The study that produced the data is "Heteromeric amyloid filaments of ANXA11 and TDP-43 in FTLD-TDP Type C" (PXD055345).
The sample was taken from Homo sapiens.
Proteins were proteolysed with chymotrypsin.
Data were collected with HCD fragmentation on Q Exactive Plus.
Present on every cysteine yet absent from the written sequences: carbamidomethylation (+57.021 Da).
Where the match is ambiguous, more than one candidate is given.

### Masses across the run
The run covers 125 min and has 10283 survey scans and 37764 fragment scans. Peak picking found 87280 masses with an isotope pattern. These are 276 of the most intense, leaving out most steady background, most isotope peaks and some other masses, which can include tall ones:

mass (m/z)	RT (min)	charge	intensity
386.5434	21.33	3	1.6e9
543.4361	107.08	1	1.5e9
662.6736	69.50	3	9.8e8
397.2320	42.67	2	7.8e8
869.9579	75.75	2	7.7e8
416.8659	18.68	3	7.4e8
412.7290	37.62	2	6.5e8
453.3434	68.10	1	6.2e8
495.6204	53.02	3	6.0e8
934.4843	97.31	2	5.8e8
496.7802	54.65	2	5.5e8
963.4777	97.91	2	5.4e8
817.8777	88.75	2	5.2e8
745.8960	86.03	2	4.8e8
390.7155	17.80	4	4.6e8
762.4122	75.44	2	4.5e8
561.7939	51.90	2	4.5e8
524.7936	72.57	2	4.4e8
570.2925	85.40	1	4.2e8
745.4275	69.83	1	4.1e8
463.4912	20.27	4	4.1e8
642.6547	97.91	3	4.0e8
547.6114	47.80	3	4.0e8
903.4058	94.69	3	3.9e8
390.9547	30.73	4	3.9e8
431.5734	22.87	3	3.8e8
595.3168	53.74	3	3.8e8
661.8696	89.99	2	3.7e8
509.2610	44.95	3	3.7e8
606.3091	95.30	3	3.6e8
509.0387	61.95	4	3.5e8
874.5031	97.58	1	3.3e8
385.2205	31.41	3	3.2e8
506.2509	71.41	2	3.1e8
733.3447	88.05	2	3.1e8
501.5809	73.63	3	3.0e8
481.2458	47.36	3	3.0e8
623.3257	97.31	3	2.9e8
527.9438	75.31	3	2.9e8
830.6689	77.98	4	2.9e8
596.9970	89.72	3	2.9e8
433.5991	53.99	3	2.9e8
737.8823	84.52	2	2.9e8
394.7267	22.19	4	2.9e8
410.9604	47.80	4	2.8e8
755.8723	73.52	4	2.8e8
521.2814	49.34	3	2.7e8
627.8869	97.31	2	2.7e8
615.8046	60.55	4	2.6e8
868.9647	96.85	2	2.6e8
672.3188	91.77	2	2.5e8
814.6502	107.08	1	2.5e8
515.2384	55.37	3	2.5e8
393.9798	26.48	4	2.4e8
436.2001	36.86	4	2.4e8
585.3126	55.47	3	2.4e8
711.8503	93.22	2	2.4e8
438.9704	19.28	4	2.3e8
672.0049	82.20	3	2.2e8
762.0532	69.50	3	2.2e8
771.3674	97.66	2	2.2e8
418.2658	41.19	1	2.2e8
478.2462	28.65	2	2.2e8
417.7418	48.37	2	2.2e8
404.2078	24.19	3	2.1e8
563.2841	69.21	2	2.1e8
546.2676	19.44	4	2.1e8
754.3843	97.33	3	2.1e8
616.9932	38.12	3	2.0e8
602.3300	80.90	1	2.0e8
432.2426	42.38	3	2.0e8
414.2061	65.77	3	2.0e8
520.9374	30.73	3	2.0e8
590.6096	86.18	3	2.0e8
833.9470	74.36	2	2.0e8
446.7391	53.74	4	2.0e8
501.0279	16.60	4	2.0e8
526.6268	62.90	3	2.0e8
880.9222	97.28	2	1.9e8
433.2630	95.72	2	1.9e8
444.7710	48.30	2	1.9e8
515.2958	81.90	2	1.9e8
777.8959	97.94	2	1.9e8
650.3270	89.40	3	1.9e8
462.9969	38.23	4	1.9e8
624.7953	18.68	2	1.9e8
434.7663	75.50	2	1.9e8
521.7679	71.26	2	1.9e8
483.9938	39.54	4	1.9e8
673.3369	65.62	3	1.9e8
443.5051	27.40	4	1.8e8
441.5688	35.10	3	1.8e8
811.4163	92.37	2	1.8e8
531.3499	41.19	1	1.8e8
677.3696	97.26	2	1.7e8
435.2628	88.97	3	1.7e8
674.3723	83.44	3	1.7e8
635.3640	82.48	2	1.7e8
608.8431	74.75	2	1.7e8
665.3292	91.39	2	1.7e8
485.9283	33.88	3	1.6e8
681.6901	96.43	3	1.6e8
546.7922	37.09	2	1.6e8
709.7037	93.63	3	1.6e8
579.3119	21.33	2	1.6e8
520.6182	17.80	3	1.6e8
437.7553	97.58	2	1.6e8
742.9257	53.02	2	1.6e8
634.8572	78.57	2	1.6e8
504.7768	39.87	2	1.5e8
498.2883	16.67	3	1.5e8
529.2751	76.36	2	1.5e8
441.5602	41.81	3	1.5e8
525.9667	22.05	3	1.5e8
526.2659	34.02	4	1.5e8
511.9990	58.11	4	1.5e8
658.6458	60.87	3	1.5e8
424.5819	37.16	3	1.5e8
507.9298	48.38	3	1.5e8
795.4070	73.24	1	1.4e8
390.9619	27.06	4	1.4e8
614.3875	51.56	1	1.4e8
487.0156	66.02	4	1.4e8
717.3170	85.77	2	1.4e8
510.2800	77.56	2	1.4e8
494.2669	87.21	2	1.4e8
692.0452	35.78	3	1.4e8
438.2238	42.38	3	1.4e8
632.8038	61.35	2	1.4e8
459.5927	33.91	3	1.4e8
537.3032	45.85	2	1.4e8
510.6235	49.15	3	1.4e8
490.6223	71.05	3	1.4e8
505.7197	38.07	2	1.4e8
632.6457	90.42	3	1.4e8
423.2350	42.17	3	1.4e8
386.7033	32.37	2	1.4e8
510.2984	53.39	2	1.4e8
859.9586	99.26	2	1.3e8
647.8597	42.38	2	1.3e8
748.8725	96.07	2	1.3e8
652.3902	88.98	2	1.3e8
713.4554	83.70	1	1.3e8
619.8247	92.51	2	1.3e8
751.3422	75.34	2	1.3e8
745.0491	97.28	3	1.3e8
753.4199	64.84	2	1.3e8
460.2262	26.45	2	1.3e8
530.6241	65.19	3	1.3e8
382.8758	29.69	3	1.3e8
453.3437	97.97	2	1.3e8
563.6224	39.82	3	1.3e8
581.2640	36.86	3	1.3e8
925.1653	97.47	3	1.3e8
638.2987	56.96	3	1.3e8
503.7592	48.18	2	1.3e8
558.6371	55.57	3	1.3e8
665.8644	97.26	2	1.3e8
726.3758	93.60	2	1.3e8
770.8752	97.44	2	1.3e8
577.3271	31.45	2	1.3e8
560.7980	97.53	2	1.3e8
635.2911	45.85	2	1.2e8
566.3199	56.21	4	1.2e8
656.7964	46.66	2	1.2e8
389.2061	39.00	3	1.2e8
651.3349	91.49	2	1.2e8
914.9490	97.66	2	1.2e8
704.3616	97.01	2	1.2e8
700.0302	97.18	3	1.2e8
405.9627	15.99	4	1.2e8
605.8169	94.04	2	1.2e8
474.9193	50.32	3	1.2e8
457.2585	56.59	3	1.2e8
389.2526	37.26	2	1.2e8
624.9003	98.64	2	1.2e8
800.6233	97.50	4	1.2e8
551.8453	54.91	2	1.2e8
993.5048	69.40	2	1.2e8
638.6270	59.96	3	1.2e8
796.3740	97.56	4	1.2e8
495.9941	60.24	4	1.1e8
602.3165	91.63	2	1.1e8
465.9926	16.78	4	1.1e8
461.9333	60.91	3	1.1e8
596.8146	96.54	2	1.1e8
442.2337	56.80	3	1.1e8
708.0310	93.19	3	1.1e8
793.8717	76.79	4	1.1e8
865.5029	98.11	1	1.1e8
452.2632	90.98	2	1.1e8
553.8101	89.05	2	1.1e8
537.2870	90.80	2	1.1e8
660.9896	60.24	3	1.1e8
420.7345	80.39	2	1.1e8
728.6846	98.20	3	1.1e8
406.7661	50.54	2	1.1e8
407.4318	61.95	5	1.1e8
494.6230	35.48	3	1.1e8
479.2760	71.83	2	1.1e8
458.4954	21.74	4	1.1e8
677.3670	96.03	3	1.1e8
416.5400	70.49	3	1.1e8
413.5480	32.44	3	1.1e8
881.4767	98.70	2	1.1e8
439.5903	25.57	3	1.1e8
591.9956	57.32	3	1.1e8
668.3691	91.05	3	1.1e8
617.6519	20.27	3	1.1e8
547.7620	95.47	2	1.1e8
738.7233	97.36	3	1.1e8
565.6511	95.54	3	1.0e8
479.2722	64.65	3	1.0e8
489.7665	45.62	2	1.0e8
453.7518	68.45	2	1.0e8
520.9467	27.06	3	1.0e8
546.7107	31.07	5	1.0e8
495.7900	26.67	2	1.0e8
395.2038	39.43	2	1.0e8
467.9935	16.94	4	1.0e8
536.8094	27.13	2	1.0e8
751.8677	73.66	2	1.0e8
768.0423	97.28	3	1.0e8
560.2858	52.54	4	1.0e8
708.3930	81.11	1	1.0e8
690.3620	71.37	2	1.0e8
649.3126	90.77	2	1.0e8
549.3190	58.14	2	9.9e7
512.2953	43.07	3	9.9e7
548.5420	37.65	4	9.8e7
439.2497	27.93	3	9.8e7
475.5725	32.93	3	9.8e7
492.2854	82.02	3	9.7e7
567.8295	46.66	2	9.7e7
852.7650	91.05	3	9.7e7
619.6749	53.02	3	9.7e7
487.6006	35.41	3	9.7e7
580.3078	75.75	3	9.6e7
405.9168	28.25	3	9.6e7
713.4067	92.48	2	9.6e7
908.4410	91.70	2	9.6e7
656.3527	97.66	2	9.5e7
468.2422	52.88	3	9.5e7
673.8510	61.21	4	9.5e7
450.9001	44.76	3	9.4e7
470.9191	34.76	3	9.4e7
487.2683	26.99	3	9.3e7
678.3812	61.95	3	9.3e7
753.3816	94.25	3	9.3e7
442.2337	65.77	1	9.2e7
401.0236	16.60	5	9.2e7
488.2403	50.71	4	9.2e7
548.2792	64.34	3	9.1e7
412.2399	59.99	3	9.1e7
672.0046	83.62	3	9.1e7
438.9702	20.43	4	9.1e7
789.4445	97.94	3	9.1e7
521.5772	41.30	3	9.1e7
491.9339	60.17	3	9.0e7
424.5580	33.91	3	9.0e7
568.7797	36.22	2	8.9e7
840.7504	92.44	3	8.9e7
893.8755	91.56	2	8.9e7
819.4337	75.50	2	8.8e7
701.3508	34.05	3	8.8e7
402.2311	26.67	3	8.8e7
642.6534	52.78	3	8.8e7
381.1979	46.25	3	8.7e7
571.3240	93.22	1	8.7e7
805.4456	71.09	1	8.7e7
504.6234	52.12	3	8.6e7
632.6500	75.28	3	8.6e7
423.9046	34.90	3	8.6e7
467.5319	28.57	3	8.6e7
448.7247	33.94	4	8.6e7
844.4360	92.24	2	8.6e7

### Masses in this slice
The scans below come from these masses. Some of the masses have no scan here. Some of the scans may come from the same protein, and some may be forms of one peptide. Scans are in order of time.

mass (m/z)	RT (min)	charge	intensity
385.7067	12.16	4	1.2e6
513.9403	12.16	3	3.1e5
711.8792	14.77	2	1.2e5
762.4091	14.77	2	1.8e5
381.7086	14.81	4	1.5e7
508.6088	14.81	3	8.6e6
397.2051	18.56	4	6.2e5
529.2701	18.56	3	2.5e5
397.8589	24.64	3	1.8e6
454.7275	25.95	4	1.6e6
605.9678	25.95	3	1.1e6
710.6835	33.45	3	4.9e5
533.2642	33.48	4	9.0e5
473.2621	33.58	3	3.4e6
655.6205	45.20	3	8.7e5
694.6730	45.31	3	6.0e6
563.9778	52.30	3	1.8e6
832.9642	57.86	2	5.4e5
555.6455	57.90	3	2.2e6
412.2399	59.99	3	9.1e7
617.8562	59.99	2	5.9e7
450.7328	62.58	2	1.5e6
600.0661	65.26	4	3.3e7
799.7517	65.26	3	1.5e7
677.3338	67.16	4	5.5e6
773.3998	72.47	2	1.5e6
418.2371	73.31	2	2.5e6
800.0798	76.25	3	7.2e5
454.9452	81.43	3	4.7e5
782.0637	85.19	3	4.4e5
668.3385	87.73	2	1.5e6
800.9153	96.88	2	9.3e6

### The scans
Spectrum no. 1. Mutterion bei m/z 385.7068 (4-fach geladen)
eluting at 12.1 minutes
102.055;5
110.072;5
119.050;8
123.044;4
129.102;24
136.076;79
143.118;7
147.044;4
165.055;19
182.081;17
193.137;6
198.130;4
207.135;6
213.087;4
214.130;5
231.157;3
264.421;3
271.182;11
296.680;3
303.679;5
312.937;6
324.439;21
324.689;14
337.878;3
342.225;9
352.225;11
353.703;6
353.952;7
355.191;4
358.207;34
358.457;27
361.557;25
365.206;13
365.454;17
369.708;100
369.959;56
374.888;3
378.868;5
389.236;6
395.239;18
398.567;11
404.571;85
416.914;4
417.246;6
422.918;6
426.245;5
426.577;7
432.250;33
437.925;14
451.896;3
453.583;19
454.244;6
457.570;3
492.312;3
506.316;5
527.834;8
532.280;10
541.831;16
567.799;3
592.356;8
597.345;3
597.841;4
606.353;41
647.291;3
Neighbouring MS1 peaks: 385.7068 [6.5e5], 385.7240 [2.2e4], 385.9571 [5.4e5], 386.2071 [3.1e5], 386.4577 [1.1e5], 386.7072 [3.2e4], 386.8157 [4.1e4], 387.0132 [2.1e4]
Annotation: y1+ 182.081 | b2+ 214.130 | b3+ 342.225 | b4++ 207.135 | b10++ 506.316 | b10+++ 337.878 | b11++ 541.831 | b11+++ 361.557 | b12++ 606.353 | b12+++ 404.571 | b13+++ 453.583 | b4-H2O++ 198.130 | b12-H2O++ 597.345 | b12-NH3++ 597.841 | p-CH4SO++++ 369.708 | immonium E 102.055 | immonium Y 136.076 | p-CH4SO++++ isotope 369.959
Peptide matches:
1. RGKAGVKRSAAEM(ox)Y	high

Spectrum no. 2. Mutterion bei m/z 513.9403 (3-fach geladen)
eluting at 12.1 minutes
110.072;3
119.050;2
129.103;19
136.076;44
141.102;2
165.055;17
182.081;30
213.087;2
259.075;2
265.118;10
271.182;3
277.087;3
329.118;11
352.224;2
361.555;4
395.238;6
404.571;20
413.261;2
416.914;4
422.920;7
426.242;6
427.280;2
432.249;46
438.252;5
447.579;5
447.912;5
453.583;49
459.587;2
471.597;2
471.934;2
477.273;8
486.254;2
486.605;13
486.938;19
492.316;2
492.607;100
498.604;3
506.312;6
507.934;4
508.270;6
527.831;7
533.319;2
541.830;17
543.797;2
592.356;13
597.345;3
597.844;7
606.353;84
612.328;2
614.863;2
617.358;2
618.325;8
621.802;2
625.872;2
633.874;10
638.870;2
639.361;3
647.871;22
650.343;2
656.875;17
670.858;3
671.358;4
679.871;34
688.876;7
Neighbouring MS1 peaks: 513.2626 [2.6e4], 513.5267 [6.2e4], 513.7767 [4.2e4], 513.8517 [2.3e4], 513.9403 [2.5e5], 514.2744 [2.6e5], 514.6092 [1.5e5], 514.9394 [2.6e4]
Same neutral mass as scan 1, in a different charge state and at about the same time. Shared peaks include scan 1's b10++, b11++, b12++ and y1+.
Annotation: y1+ 182.081 | y2+ 329.118 | b4+ 413.261 | b8++ 427.280 | b10++ 506.312 | b11++ 541.830 | b12++ 606.353 | b13++ 679.871 | y2-CH4SO+ 265.118 | b11-NH3++ 533.319 | b12-H2O++ 597.345 | b12-NH3++ 597.844 | b13-H2O++ 670.858 | b13-NH3++ 671.358 | p-CH4SO+++ 492.607 | p-H2O+++ 507.934 | p-NH3+++ 508.270 | immonium Y 136.076
Peptide matches:
1. RGKAGVKRSAAEM(ox)Y	fairly high

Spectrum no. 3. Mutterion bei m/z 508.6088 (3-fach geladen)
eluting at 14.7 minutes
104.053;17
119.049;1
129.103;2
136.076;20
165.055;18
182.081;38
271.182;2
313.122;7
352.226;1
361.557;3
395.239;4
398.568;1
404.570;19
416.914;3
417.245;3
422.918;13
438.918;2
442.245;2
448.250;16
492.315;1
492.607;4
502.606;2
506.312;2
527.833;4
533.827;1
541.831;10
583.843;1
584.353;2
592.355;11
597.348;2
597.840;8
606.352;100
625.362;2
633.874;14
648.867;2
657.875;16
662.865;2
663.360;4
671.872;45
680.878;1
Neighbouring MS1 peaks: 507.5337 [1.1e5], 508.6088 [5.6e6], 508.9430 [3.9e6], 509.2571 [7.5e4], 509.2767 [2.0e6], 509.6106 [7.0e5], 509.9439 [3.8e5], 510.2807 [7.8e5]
Against scan 1, the neutral mass is about 15.99 Da lighter. The peaks in common include that scan's b10++, b11++, b12++ and y1+.
Annotation: y1+ 182.081 | y2+ 313.122 | b10++ 506.312 | b11++ 541.831 | b12++ 606.352 | b13++ 671.872 | b12-H2O++ 597.348 | b12-NH3++ 597.840 | b13-H2O++ 662.865 | b13-NH3++ 663.360 | p-H2O+++ 502.606 | immonium M 104.053 | immonium Y 136.076
Peptide matches:
1. RGKAGVKRSAAEMY	fairly high

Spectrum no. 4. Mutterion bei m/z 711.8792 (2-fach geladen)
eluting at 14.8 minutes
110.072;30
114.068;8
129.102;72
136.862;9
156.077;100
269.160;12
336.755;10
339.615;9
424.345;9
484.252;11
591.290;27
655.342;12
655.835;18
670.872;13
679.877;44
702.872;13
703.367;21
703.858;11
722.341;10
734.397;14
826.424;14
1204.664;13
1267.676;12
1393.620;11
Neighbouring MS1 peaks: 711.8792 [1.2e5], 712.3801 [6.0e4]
Annotation: no ion series assigned
Peptide matches: unassigned

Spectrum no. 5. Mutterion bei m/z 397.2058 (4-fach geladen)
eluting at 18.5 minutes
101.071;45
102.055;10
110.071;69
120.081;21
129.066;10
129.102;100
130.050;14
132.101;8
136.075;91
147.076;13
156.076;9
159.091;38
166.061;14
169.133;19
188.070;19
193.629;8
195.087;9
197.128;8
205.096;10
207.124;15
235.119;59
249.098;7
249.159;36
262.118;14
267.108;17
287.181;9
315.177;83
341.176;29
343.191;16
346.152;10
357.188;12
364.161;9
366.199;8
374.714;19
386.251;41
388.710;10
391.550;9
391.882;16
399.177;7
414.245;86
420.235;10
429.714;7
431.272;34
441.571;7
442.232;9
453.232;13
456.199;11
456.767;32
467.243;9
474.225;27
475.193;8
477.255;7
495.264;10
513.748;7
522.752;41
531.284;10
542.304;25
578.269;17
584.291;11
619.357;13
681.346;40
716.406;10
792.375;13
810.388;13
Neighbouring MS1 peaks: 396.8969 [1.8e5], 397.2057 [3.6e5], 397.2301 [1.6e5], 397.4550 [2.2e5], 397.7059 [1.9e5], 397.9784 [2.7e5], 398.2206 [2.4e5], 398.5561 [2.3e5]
Annotation: y1+ 205.096 | y2+ 262.118 | y3+ 399.177 | y4+ 456.199 | y5+ 584.291 | y6+ 681.346 | y6++ 341.176 | y7+ 810.388 | y8++ 474.225 | y9++ 522.752 | b3+ 315.177 | b4+ 414.245 | b5+ 542.304 | b7++ 388.710 | b8++ 453.232 | b12+++ 442.232 | y7-H2O+ 792.375 | y9-H2O++ 513.748 | y10-NH3++ 578.269 | a3+ 287.181 | a4+ 386.251 | int. GH 195.087 | int. PH-CO 207.124 | int. PH 235.119 | int. HE-H2O 249.098 | int. HE 267.108 | int. PHE-H2O 346.152 | int. PHE 364.161 | int. PKGH 420.235 | int. PKGHG 477.255 | immonium Q 101.071 | immonium E 102.055 | immonium H 110.071 | immonium W 159.091
Peptide matches:
1. RTGVQPHEPKGHGW	high

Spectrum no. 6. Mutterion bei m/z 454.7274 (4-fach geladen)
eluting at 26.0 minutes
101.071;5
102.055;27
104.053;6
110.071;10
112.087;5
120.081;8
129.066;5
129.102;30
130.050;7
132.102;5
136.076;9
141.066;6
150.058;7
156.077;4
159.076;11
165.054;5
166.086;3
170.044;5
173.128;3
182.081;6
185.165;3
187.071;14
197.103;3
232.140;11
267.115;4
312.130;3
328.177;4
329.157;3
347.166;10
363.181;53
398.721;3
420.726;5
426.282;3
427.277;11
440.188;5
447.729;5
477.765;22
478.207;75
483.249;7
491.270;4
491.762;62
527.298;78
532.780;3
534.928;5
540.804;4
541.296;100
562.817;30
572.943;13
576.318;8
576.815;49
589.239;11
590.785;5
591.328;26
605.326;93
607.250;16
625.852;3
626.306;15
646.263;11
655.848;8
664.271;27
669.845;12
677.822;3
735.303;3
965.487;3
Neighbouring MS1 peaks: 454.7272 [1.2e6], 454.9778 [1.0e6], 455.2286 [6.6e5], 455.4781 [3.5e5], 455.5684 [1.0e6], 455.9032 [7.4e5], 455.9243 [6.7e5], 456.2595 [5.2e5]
Annotation: y1+ 150.058 | y3+ 363.181 | y4+ 478.207 | y5+ 607.250 | y6+ 664.271 | y7+ 735.303 | y15+++ 534.928 | y16+++ 572.943 | b7++ 420.726 | b9++ 491.762 | b9+++ 328.177 | b10++ 541.296 | b11++ 576.815 | b12++ 605.326 | b13++ 669.845 | y5-H2O+ 589.239 | y6-H2O+ 646.263 | b8-NH3++ 447.729 | b9-NH3+ 965.487 | b9-NH3++ 483.249 | b10-NH3++ 532.780 | int. AG-CO 101.071 | int. AG 129.066 | int. GE-CO 159.076 | int. GE 187.071 | int. DGR 329.157 | immonium E 102.055 | immonium M 104.053 | immonium R-NH3 112.087
Peptide matches:
1. VNERNARAAVAGEDGRM	high

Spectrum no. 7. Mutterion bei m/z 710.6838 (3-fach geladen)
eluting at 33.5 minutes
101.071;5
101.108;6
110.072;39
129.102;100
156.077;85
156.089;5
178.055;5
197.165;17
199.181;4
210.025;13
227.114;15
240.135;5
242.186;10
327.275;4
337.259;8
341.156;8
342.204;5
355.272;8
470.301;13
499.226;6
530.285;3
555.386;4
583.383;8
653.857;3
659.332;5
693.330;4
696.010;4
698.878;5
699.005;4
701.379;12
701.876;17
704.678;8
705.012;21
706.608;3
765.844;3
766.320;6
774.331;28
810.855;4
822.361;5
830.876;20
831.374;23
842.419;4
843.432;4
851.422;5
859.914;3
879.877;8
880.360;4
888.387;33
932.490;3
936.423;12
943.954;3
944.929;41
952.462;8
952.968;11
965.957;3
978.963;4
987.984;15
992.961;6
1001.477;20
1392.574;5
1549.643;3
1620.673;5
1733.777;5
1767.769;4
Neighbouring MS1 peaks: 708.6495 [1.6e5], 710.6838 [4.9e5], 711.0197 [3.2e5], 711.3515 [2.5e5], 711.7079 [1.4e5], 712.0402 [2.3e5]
Annotation: y1+ 156.077 | y2+ 227.114 | y3+ 341.156 | y5+ 499.226 | y15++ 774.331 | y16++ 830.876 | y17++ 888.387 | y18++ 944.929 | y19++ 1001.477 | b2+ 242.186 | b3+ 355.272 | b4+ 470.301 | b5+ 583.383 | b16++ 859.914 | b18++ 952.462 | b19++ 987.984 | y16-NH3++ 822.361 | y17-NH3++ 879.877 | y18-NH3++ 936.423 | y19-NH3++ 992.961 | b3-H2O+ 337.259 | b16-NH3++ 851.422 | b18-NH3++ 943.954 | a1+ 101.108 | a3+ 327.275 | a5+ 555.386 | p-H2O+++ 704.678 | p-NH3+++ 705.012 | int. LID 342.204 | immonium Q 101.071 | immonium H 110.072 | y16++ isotope 831.374 | b18++ isotope 952.968
Peptide matches:
1. KLIDIGNSCRTSGQTSANAH	high

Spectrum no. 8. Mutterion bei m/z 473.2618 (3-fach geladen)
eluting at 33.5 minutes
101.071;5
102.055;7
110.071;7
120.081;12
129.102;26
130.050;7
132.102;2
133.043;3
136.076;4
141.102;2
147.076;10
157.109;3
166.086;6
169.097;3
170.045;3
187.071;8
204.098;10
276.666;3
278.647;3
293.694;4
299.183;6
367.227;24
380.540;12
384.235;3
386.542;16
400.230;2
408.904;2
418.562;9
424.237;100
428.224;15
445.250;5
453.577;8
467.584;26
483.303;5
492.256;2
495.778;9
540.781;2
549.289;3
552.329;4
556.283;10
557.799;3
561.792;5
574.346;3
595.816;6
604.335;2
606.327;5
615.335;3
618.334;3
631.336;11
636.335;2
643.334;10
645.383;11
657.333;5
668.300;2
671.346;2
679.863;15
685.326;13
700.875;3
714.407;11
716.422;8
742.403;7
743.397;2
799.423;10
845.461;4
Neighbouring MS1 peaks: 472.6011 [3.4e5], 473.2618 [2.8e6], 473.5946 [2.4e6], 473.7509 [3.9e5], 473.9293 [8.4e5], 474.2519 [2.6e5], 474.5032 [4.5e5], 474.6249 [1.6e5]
Annotation: y1+ 166.086 | y6++ 367.227 | y8++ 495.778 | y10++ 595.816 | y11++ 631.336 | b3+ 299.183 | b4+ 428.224 | b5+ 556.283 | b5++ 278.647 | b6+ 685.326 | b9++ 492.256 | y4-NH3+ 574.346 | y5-NH3+ 645.383 | y6-NH3+ 716.422 | y7-NH3+ 845.461 | b6-NH3+ 668.300 | b10-NH3++ 561.792 | b11-NH3++ 618.334 | a4+ 400.230 | a6+ 657.333 | p-NH3+++ 467.584 | immonium Q 101.071 | immonium E 102.055 | immonium F 120.081
Peptide matches:
1. RAAEQEAARRIF	high

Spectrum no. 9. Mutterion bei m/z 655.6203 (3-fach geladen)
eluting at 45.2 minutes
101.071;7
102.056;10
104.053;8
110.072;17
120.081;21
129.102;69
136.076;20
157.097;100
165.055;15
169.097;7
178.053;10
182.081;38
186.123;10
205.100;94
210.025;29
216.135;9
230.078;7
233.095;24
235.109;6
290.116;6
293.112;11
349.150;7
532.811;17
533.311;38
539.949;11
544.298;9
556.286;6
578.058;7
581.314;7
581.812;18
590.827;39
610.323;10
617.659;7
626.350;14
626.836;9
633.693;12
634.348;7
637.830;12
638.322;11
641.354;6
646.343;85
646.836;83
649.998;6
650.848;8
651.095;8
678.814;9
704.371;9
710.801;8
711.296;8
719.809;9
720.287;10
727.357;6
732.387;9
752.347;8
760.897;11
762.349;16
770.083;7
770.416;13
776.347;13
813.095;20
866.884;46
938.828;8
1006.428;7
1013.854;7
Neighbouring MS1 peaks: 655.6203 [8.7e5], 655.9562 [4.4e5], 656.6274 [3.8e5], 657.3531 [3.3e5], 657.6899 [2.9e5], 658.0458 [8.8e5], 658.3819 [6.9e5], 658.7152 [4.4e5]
Annotation: y1+ 182.081 | y12++ 678.814 | y13++ 752.347 | y16++ 866.884 | b2+ 233.095 | b3+ 290.116 | a2+ 205.100 | int. GGD 230.078 | immonium Q 101.071 | immonium M 104.053 | immonium F 120.081 | immonium Y 136.076
Peptide matches:
1. TMGGDFSGKNQDCSKGIY	fairly high

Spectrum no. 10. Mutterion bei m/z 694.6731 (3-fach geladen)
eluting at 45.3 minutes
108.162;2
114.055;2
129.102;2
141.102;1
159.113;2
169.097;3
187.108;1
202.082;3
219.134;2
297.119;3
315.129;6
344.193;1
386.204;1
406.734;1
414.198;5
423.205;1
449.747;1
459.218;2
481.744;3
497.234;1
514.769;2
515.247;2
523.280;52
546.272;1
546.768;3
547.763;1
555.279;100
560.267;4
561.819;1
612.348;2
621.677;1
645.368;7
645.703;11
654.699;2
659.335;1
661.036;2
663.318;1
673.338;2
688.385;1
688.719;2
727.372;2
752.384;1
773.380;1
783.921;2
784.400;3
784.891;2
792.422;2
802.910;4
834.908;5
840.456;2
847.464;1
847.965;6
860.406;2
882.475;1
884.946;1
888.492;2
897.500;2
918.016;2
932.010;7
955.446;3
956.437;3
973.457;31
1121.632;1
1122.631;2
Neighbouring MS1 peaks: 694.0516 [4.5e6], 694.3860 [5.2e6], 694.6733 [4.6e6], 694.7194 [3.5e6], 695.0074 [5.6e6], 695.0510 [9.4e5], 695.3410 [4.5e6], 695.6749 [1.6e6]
Annotation: y9++ 555.279 | y11++ 663.318 | y14++ 834.908 | b1+ 114.055 | b3+ 315.129 | b4+ 414.198 | b5+ 515.247 | b9+ 973.457 | y9-CH4SO++ 523.280 | y9-H2O++ 546.272 | y9-NH3++ 546.768 | y14-CH4SO++ 802.910 | b3-H2O+ 297.119 | b5-H2O+ 497.234 | b9-H2O+ 955.446 | b9-NH3+ 956.437 | a4+ 386.204 | p-CH4SO+++ 673.338 | int. SN 202.082 | int. TNK 344.193 | int. NKTD 459.218
Peptide matches:
1. (ac)-ASNVTNKTDPRSM(ox)NSRVF	fairly high

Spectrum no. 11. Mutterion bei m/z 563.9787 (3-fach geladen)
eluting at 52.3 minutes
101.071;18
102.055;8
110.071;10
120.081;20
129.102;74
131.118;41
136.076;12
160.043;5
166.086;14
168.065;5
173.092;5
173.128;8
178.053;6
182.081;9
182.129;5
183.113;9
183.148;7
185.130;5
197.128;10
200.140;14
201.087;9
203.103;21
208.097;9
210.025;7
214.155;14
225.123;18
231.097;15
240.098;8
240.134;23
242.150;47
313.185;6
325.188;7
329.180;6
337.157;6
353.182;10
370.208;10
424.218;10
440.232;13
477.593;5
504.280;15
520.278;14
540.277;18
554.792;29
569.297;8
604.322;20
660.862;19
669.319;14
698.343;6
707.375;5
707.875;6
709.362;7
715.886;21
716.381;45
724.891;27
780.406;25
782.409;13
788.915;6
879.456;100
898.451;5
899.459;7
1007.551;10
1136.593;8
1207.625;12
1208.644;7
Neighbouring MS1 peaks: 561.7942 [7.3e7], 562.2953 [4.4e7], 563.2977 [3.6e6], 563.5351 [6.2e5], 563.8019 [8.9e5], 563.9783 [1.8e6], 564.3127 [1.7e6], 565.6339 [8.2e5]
Annotation: y1+ 182.081 | y4+ 540.277 | y5+ 669.319 | y6+ 782.409 | y7+ 879.456 | y7++ 440.232 | y8+ 1007.551 | y8++ 504.280 | y9+ 1136.593 | y10+ 1207.625 | y10++ 604.322 | y11++ 660.862 | y12++ 724.891 | y13++ 788.915 | b2+ 242.150 | b3+ 370.208 | y12-H2O++ 715.886 | y12-NH3++ 716.381 | y13-NH3++ 780.406 | b2-NH3+ 225.123 | b3-NH3+ 353.182 | a2+ 214.155 | int. AE-CO 173.092 | int. LA 185.130 | int. AE 201.087 | int. ET-CO 203.103 | int. ET 231.097 | int. QLA 313.185 | int. AEK 329.180 | immonium Q 101.071 | immonium E 102.055 | immonium Y 136.076
Peptide matches:
1. LQQLAEKPLETRTY	high

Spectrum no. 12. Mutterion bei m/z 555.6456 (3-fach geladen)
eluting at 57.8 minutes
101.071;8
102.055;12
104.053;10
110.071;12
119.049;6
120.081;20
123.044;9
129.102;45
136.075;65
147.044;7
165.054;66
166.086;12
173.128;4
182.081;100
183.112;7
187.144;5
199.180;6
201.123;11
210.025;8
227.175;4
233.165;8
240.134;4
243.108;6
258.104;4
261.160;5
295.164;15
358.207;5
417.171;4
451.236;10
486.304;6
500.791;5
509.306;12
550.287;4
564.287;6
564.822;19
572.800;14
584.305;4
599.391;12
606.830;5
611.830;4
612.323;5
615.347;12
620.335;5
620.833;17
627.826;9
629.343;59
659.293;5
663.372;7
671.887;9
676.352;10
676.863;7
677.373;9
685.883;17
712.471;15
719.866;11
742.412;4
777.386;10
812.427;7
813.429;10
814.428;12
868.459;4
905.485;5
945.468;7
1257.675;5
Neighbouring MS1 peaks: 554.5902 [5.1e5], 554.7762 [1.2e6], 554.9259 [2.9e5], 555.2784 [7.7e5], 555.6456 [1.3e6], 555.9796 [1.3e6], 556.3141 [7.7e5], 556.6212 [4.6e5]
Annotation: y1+ 182.081 | y2+ 295.164 | b3+ 358.207 | b4+ 486.304 | b5+ 599.391 | b6+ 712.471 | b9++ 500.791 | b10++ 564.822 | b11+ 1257.675 | b11++ 629.343 | b12++ 685.883 | b2-NH3+ 240.134 | b2-H2O++ 120.081 | b11-H2O++ 620.335 | b11-NH3++ 620.833 | b12-NH3++ 677.373 | int. IS-CO 173.128 | int. IS-H2O 183.112 | int. II-CO 199.180 | int. IS 201.123 | int. II 227.175 | int. NQ 243.108 | int. SSNQ 417.171 | immonium Q 101.071 | immonium E 102.055 | immonium Y 136.075
Peptide matches:
1. KQTKIISSNQELIY	high

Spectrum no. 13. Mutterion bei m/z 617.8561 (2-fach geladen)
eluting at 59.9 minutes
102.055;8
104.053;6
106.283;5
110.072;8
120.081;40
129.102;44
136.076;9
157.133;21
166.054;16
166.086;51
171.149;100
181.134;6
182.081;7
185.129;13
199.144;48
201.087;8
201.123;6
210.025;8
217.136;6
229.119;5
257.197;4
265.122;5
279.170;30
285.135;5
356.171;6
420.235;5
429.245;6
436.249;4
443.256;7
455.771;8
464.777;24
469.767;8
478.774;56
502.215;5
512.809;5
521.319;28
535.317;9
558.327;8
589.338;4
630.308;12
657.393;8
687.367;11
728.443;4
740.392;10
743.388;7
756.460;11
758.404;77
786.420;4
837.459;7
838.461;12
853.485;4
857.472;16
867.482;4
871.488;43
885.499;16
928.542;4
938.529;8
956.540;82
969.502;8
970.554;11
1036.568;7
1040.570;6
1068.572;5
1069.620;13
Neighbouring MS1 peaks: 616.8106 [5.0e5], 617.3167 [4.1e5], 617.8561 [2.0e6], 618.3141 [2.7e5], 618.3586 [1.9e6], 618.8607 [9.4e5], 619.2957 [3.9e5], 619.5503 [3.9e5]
Annotation: y1+ 166.086 | y2+ 279.170 | y9+ 1036.568 | b2+ 199.144 | b6+ 657.393 | b7+ 756.460 | b8+ 885.499 | b8++ 443.256 | b9+ 956.540 | b9++ 478.774 | b10+ 1069.620 | b10++ 535.317 | b2-H2O+ 181.134 | b9-H2O+ 938.529 | b9-H2O++ 469.767 | a2+ 171.149 | a9+ 928.542 | int. AI-CO 157.133 | int. AI 185.129 | int. EA 201.087 | int. VE-CO 201.123 | int. VE 229.119 | int. KK 257.197 | immonium E 102.055 | immonium F 120.081
Peptide matches:
1. VVKKSDVEAIF	fairly high

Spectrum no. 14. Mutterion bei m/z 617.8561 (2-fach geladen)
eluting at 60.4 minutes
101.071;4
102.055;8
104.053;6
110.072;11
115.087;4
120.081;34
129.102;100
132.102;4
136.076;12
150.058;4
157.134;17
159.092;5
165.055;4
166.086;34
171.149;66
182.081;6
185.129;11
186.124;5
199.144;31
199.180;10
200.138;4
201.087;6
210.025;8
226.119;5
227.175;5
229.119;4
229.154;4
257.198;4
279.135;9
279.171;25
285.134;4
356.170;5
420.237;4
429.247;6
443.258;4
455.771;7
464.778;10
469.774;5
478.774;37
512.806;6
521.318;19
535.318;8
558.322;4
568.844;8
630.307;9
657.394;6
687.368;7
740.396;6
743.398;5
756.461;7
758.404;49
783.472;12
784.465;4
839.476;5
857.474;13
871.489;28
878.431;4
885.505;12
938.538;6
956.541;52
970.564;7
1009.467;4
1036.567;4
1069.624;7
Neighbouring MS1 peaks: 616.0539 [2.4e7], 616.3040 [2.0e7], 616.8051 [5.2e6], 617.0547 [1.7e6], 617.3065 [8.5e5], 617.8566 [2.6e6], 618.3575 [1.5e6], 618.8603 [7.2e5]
The same precursor as scan 13. Recurring here: that scan's b8++, b9+, b9++, b10+, b10++, y1+, y2+ and y9+.
Annotation: y1+ 166.086 | y2+ 279.171 | y9+ 1036.567 | b2+ 199.144 | b6+ 657.394 | b7+ 756.461 | b8+ 885.505 | b8++ 443.258 | b9+ 956.541 | b9++ 478.774 | b10+ 1069.624 | b10++ 535.318 | b9-H2O+ 938.538 | b9-H2O++ 469.774 | a2+ 171.149 | int. AI-CO 157.134 | int. AI 185.129 | int. EA 201.087 | int. VE 229.119 | int. KK 257.198 | immonium E 102.055 | immonium F 120.081
Peptide matches:
1. VVKKSDVEAIF	fairly high

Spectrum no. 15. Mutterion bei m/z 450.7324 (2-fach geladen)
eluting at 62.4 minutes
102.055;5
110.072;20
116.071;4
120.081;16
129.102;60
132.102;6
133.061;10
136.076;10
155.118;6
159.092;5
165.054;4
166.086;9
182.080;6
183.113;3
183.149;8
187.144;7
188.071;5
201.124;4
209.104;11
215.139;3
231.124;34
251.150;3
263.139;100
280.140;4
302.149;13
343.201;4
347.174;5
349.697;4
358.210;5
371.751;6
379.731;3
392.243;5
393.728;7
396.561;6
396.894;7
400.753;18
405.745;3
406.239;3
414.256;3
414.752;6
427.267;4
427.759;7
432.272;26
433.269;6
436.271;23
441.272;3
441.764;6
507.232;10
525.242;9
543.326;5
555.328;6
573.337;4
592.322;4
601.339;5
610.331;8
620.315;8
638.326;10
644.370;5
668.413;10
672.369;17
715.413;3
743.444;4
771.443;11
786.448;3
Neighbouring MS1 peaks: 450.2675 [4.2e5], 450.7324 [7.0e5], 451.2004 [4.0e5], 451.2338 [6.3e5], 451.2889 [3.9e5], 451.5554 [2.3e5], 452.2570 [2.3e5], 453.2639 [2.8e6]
Annotation: y1+ 166.086 | y2+ 263.139 | b2+ 209.104 | b3+ 280.140 | b6+ 525.242 | b7+ 638.326 | y3-H2O+ 358.210 | b6-H2O+ 507.232 | b7-H2O+ 620.315 | a7+ 610.331 | immonium H 110.072 | immonium F 120.081
Peptide matches:
1. HAATGSLPF	fairly high

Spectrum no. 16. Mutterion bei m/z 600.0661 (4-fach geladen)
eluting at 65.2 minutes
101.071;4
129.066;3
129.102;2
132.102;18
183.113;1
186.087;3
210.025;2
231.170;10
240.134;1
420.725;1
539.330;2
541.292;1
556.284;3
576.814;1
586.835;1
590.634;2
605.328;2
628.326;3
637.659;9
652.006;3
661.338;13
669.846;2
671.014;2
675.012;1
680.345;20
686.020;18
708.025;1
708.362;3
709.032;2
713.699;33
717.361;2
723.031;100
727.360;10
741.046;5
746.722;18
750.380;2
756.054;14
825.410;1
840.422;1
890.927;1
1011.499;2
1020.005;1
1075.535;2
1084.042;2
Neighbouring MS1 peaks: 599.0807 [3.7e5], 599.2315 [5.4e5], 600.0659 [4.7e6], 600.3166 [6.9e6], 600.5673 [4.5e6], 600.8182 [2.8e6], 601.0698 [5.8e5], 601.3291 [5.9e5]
Compared with scan 6, this peptide measures about 581.35 Da heavier. The peaks in common include that scan's b7++, b10++, b11++, b12++ and b13++.
Annotation: y1+ 132.102 | y2+ 231.170 | b7++ 420.725 | b10++ 541.292 | b11++ 576.814 | b12++ 605.328 | b13++ 669.846 | b14++ 727.360 | b16+++ 556.284 | b18+++ 637.659 | b19+++ 661.338 | b20++ 1020.005 | b20+++ 680.345 | b21++ 1084.042 | b21+++ 723.031 | b22+++ 756.054 | b16-NH3++ 825.410 | b17-NH3++ 890.927 | b20-NH3++ 1011.499 | b21-NH3++ 1075.535 | int. AG 129.066 | int. NA 186.087 | immonium Q 101.071
Peptide matches:
1. VNERNARAAVAGEDGRMIAGQVL	high

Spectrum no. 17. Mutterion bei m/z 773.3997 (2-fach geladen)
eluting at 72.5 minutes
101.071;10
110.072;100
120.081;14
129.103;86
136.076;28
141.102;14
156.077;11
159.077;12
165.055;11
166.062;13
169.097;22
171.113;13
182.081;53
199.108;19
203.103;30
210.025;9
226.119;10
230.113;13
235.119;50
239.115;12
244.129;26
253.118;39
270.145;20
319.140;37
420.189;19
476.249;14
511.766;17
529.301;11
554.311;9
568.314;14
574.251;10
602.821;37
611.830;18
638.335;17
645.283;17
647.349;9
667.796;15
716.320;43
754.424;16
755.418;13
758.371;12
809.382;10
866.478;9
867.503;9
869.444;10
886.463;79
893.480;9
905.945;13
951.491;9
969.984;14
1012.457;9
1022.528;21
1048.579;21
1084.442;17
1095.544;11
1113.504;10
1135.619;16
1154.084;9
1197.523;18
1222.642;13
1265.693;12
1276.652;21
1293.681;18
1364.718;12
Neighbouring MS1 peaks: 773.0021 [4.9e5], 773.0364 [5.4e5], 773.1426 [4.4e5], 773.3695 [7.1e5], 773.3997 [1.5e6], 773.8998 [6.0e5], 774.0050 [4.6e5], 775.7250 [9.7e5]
Annotation: y1+ 182.081 | y2+ 253.118 | y11+ 1276.652 | b2+ 169.097 | b3+ 270.145 | b8+ 893.480 | b9+ 1022.528 | b9++ 511.766 | b10+ 1135.619 | b10++ 568.314 | b11+ 1222.642 | b11++ 611.830 | b12+ 1293.681 | b12++ 647.349 | b13+ 1364.718 | b11-H2O++ 602.821 | b12-H2O++ 638.335 | a2+ 141.102 | a12+ 1265.693 | int. SAA 230.113 | immonium Q 101.071 | immonium Y 136.076
Peptide matches:
1. APTPERLQELSAAY	high

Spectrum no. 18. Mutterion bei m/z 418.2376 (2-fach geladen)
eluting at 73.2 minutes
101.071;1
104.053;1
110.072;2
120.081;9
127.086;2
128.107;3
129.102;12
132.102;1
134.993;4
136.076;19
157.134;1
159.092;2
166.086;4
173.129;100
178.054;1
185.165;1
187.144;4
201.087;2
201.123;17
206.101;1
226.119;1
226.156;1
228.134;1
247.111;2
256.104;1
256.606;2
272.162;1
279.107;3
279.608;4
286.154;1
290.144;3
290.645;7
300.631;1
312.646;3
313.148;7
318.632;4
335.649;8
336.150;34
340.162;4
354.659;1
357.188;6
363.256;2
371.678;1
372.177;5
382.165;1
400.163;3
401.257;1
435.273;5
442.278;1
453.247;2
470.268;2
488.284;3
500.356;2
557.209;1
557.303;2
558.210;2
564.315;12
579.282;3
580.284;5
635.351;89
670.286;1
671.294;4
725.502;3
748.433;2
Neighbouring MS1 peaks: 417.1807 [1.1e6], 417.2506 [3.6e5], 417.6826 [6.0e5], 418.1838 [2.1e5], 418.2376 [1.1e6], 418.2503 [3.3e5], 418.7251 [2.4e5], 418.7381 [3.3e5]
Annotation: y1+ 166.086 | y3+ 435.273 | y4+ 564.315 | y5+ 635.351 | y6+ 748.433 | b2+ 201.123 | b3+ 272.162 | b5+ 557.303 | a2+ 173.129 | int. AE 201.087 | int. ER 286.154 | int. AER 357.188 | immonium F 120.081
Peptide matches:
1. SLAERLF	fairly high

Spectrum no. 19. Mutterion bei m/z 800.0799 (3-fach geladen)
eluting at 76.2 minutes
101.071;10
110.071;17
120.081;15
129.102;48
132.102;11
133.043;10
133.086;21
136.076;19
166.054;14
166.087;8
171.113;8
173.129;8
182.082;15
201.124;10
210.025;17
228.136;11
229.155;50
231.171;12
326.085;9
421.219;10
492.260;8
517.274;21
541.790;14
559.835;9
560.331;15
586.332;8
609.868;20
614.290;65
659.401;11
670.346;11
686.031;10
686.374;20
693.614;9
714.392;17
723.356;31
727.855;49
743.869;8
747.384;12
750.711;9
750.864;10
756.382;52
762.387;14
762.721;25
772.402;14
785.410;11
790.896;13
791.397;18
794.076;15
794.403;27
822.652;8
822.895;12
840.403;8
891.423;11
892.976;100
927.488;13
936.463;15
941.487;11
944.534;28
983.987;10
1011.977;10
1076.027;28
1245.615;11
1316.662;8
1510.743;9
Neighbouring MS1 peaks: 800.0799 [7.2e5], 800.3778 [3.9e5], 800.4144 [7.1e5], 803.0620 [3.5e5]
Against scan 16, the neutral mass is about 0.98 Da heavier. Shared peaks include scan 16's y1+ and y2+. Moved by the same mass, divided by the ion's charge: scan 16's b7++ to 421.219, b10++ to 541.790, b13++ to 670.346, b14++ to 727.855.
Annotation: y1+ 132.102 | y2+ 231.171 | y9+ 944.534 | y12+ 1245.615 | y13+ 1316.662 | y18++ 892.976 | y20+++ 686.031 | b5+ 614.290 | b7++ 421.219 | b9++ 492.260 | b10++ 541.790 | b13++ 670.346 | b14++ 727.855 | y7-NH3+ 714.392 | y19-H2O++ 941.487 | b17-NH3++ 891.423 | b21-NH3++ 1076.027 | p-H2O+++ 794.076 | p-NH3+++ 794.403 | int. VAG 228.136 | immonium Q 101.071
Peptide matches:
1. VNERN(deam)ARAAVAGEDGRMIAGQVL	fairly high

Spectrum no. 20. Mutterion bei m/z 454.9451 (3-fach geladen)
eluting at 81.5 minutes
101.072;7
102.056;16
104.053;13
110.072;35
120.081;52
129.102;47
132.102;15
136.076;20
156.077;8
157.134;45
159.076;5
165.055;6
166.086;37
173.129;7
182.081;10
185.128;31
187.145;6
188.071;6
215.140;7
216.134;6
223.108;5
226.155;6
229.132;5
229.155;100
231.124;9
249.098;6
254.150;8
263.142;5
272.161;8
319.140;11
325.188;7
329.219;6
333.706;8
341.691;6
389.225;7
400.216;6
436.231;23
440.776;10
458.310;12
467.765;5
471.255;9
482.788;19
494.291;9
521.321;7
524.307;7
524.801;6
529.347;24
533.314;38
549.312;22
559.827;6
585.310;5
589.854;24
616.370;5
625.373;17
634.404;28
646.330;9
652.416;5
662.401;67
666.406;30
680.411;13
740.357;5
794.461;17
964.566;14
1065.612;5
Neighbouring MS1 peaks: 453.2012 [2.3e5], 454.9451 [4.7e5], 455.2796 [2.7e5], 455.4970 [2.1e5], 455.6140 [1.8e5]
Annotation: y1+ 132.102 | y4+ 458.310 | y5+ 529.347 | y6+ 666.406 | y6++ 333.706 | y7+ 794.461 | y9+ 964.566 | y9++ 482.788 | y10+ 1065.612 | y10++ 533.314 | y11++ 589.854 | y12++ 625.373 | b2+ 185.128 | b11++ 559.827 | b12++ 616.370 | y6-NH3++ 325.188 | y7-NH3++ 389.225 | y10-H2O++ 524.307 | y10-NH3++ 524.801 | a2+ 157.134 | int. LTG-H2O 254.150 | int. LTG 272.161 | int. GLQH 436.231 | immonium Q 101.072 | immonium H 110.072
Peptide matches:
1. IALTGLQHAGRIL	high

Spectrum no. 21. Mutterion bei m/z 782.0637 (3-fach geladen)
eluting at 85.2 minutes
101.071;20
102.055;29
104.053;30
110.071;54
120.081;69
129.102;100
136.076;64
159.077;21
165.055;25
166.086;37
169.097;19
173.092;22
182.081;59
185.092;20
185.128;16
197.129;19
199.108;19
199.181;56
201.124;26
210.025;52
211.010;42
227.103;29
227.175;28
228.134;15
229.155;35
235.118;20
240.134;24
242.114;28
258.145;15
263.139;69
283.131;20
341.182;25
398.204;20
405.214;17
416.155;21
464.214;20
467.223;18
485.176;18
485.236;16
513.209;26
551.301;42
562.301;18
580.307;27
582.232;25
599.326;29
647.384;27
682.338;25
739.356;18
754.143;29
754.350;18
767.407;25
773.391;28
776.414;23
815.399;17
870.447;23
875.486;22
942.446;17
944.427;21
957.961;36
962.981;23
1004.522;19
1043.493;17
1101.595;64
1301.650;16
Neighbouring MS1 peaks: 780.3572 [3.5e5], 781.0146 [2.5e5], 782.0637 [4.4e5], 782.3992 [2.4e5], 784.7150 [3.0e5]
Annotation: y1+ 182.081 | y5+ 647.384 | y7+ 875.486 | y8+ 1004.522 | y9+ 1101.595 | y9++ 551.301 | y11+ 1301.650 | y19+++ 739.356 | b2+ 258.145 | b5+ 599.326 | b7+ 815.399 | b8+ 944.427 | b9+ 1043.493 | y2-H2O+ 263.139 | b2-H2O+ 240.134 | b8-NH3++ 464.214 | immonium E 102.055 | immonium Y 136.076
Peptide matches:
1. KENNISEEVEAPEVEPRLVY	high

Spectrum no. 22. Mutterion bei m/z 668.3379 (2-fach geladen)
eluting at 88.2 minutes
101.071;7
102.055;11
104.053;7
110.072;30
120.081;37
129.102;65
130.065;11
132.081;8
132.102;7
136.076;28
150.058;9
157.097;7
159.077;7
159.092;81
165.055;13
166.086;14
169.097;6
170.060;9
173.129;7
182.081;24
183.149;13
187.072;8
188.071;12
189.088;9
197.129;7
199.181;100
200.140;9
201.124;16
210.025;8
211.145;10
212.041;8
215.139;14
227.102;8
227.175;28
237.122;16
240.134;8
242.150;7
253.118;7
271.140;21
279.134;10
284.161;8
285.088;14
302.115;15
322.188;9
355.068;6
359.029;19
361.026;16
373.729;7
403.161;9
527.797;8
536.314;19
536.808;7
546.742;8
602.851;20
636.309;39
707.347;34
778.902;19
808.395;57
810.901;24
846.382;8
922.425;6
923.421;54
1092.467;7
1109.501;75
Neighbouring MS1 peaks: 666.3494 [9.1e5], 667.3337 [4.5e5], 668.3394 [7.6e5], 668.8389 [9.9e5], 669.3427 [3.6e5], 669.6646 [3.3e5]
Annotation: y1+ 166.086 | y2+ 322.188 | y5+ 636.309 | y6+ 707.347 | y7+ 808.395 | y8+ 923.421 | y9+ 1109.501 | b2+ 227.175 | y9-NH3+ 1092.467 | y9-NH3++ 546.742 | a2+ 199.181 | int. WD 302.115 | int. WDT 403.161 | immonium Q 101.071 | immonium E 102.055 | immonium F 120.081 | immonium W 159.092
Peptide matches:
1. LIWDTAGQERF	high

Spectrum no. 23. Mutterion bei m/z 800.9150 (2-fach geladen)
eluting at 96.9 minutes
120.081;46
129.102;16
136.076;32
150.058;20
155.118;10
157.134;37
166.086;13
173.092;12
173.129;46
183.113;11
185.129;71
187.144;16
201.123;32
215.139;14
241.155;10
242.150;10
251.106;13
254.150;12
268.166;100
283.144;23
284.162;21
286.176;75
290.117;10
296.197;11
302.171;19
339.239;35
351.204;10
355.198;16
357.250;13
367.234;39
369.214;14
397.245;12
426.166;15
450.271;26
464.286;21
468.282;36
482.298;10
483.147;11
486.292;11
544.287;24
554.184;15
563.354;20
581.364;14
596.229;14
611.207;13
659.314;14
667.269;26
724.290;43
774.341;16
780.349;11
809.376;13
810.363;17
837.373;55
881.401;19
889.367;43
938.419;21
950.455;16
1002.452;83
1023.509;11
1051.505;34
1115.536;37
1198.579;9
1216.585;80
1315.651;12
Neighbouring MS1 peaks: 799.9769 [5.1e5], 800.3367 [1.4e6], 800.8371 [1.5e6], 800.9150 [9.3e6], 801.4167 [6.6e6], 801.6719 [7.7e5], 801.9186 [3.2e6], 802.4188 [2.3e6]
Annotation: y1+ 166.086 | y5+ 544.287 | y6+ 659.314 | y7+ 774.341 | y8+ 889.367 | y9+ 1002.452 | y10+ 1115.536 | y11+ 1216.585 | y12+ 1315.651 | b2+ 185.129 | b3+ 286.176 | b5+ 486.292 | y11-H2O+ 1198.579 | b3-H2O+ 268.166 | b4-H2O+ 367.234 | b5-H2O+ 468.282 | b6-H2O+ 581.364 | a2+ 157.134 | int. AT 173.092 | int. TV-CO 173.129 | int. TV-H2O 183.113 | int. TI-CO 187.144 | int. TV 201.123 | int. TI 215.139 | int. AGI 242.150 | int. TVT-H2O 284.162 | int. TVT 302.171 | int. DDDH 483.147 | immonium F 120.081
Peptide matches:
1. LATVTILDDDHAGIF	high

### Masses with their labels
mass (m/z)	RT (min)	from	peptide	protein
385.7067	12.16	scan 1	RGKAGVKRSAAEM(ox)Y	HNRNPC
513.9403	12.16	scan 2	RGKAGVKRSAAEM(ox)Y	HNRNPC
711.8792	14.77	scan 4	unknown	-
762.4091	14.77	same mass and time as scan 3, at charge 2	RGKAGVKRSAAEMY	HNRNPC
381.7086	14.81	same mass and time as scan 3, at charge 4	RGKAGVKRSAAEMY	HNRNPC
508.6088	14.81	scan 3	RGKAGVKRSAAEMY	HNRNPC
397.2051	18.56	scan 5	RTGVQPHEPKGHGW	TECPR1
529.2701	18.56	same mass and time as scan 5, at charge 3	RTGVQPHEPKGHGW	TECPR1
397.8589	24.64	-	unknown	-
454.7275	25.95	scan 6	VNERNARAAVAGEDGRM	HNRNPC
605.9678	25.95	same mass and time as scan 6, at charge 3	VNERNARAAVAGEDGRM	HNRNPC
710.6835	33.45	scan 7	KLIDIGNSCRTSGQTSANAH	KIF2A
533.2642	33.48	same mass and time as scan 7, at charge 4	KLIDIGNSCRTSGQTSANAH	KIF2A
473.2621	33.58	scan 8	RAAEQEAARRIF	NAT8L
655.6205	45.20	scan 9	TMGGDFSGKNQDCSKGIY	KIF2A
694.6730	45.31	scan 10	(ac)-ASNVTNKTDPRSM(ox)NSRVF	HNRNPC
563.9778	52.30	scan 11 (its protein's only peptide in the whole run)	LQQLAEKPLETRTY	AMPD2 (rests on one peptide)
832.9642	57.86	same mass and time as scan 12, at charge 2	KQTKIISSNQELIY	TBK1
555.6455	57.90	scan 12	KQTKIISSNQELIY	TBK1
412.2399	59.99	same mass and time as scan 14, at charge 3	VVKKSDVEAIF	HNRNPC (or a close relative)
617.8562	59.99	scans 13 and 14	VVKKSDVEAIF	HNRNPC (or a close relative)
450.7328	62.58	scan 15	HAATGSLPF	TBK1 (or a close relative)
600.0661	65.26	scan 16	VNERNARAAVAGEDGRMIAGQVL	HNRNPC
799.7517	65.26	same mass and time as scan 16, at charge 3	VNERNARAAVAGEDGRMIAGQVL	HNRNPC
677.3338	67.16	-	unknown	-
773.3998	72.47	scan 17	APTPERLQELSAAY	PCIF1
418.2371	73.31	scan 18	SLAERLF	NAT8L
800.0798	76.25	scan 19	VNERN(deam)ARAAVAGEDGRMIAGQVL	HNRNPC
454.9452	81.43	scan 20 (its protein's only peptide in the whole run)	IALTGLQHAGRIL	ACAD9 (rests on one peptide)
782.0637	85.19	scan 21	KENNISEEVEAPEVEPRLVY	PCIF1
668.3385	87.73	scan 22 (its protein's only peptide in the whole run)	LIWDTAGQERF	RAB31 (or a close relative) (rests on one peptide)
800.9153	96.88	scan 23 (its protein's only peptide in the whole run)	LATVTILDDDHAGIF	SLC8A2 (rests on one peptide)

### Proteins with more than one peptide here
- Scans 1, 2, 3, 6, 10, 13, 14, 16 and 19: 5 peptides of Heterogeneous nuclear ribonucleoproteins C1/C2 (HNRNPC, P07910). These scans cover residues 2-19, 27-37, 58-80 and 92-105 of its 306 residues. 1 of the peptides could also come from a close relative.
- Scans 7 and 9: 2 peptides of Kinesin-like protein KIF2A (KIF2A, O00139). These scans cover residues 322-339 and 412-431 of its 706 residues.
- Scans 8 and 18: 2 peptides of N-acetylaspartate synthetase (NAT8L, Q8N9F0). These scans cover residues 84-95 and 281-287 of its 302 residues.
- Scans 12 and 15: 2 peptides of Serine/threonine-protein kinase TBK1 (TBK1, Q9UHD2). These scans cover residues 213-221 and 341-354 of its 729 residues. 1 of the peptides could also come from a close relative.
- Scans 17 and 21: 2 peptides of mRNA (2'-O-methyladenosine-N(6)-)-methyltransferase (PCIF1, Q9H4Z3). These scans cover residues 384-403 and 654-667 of its 704 residues.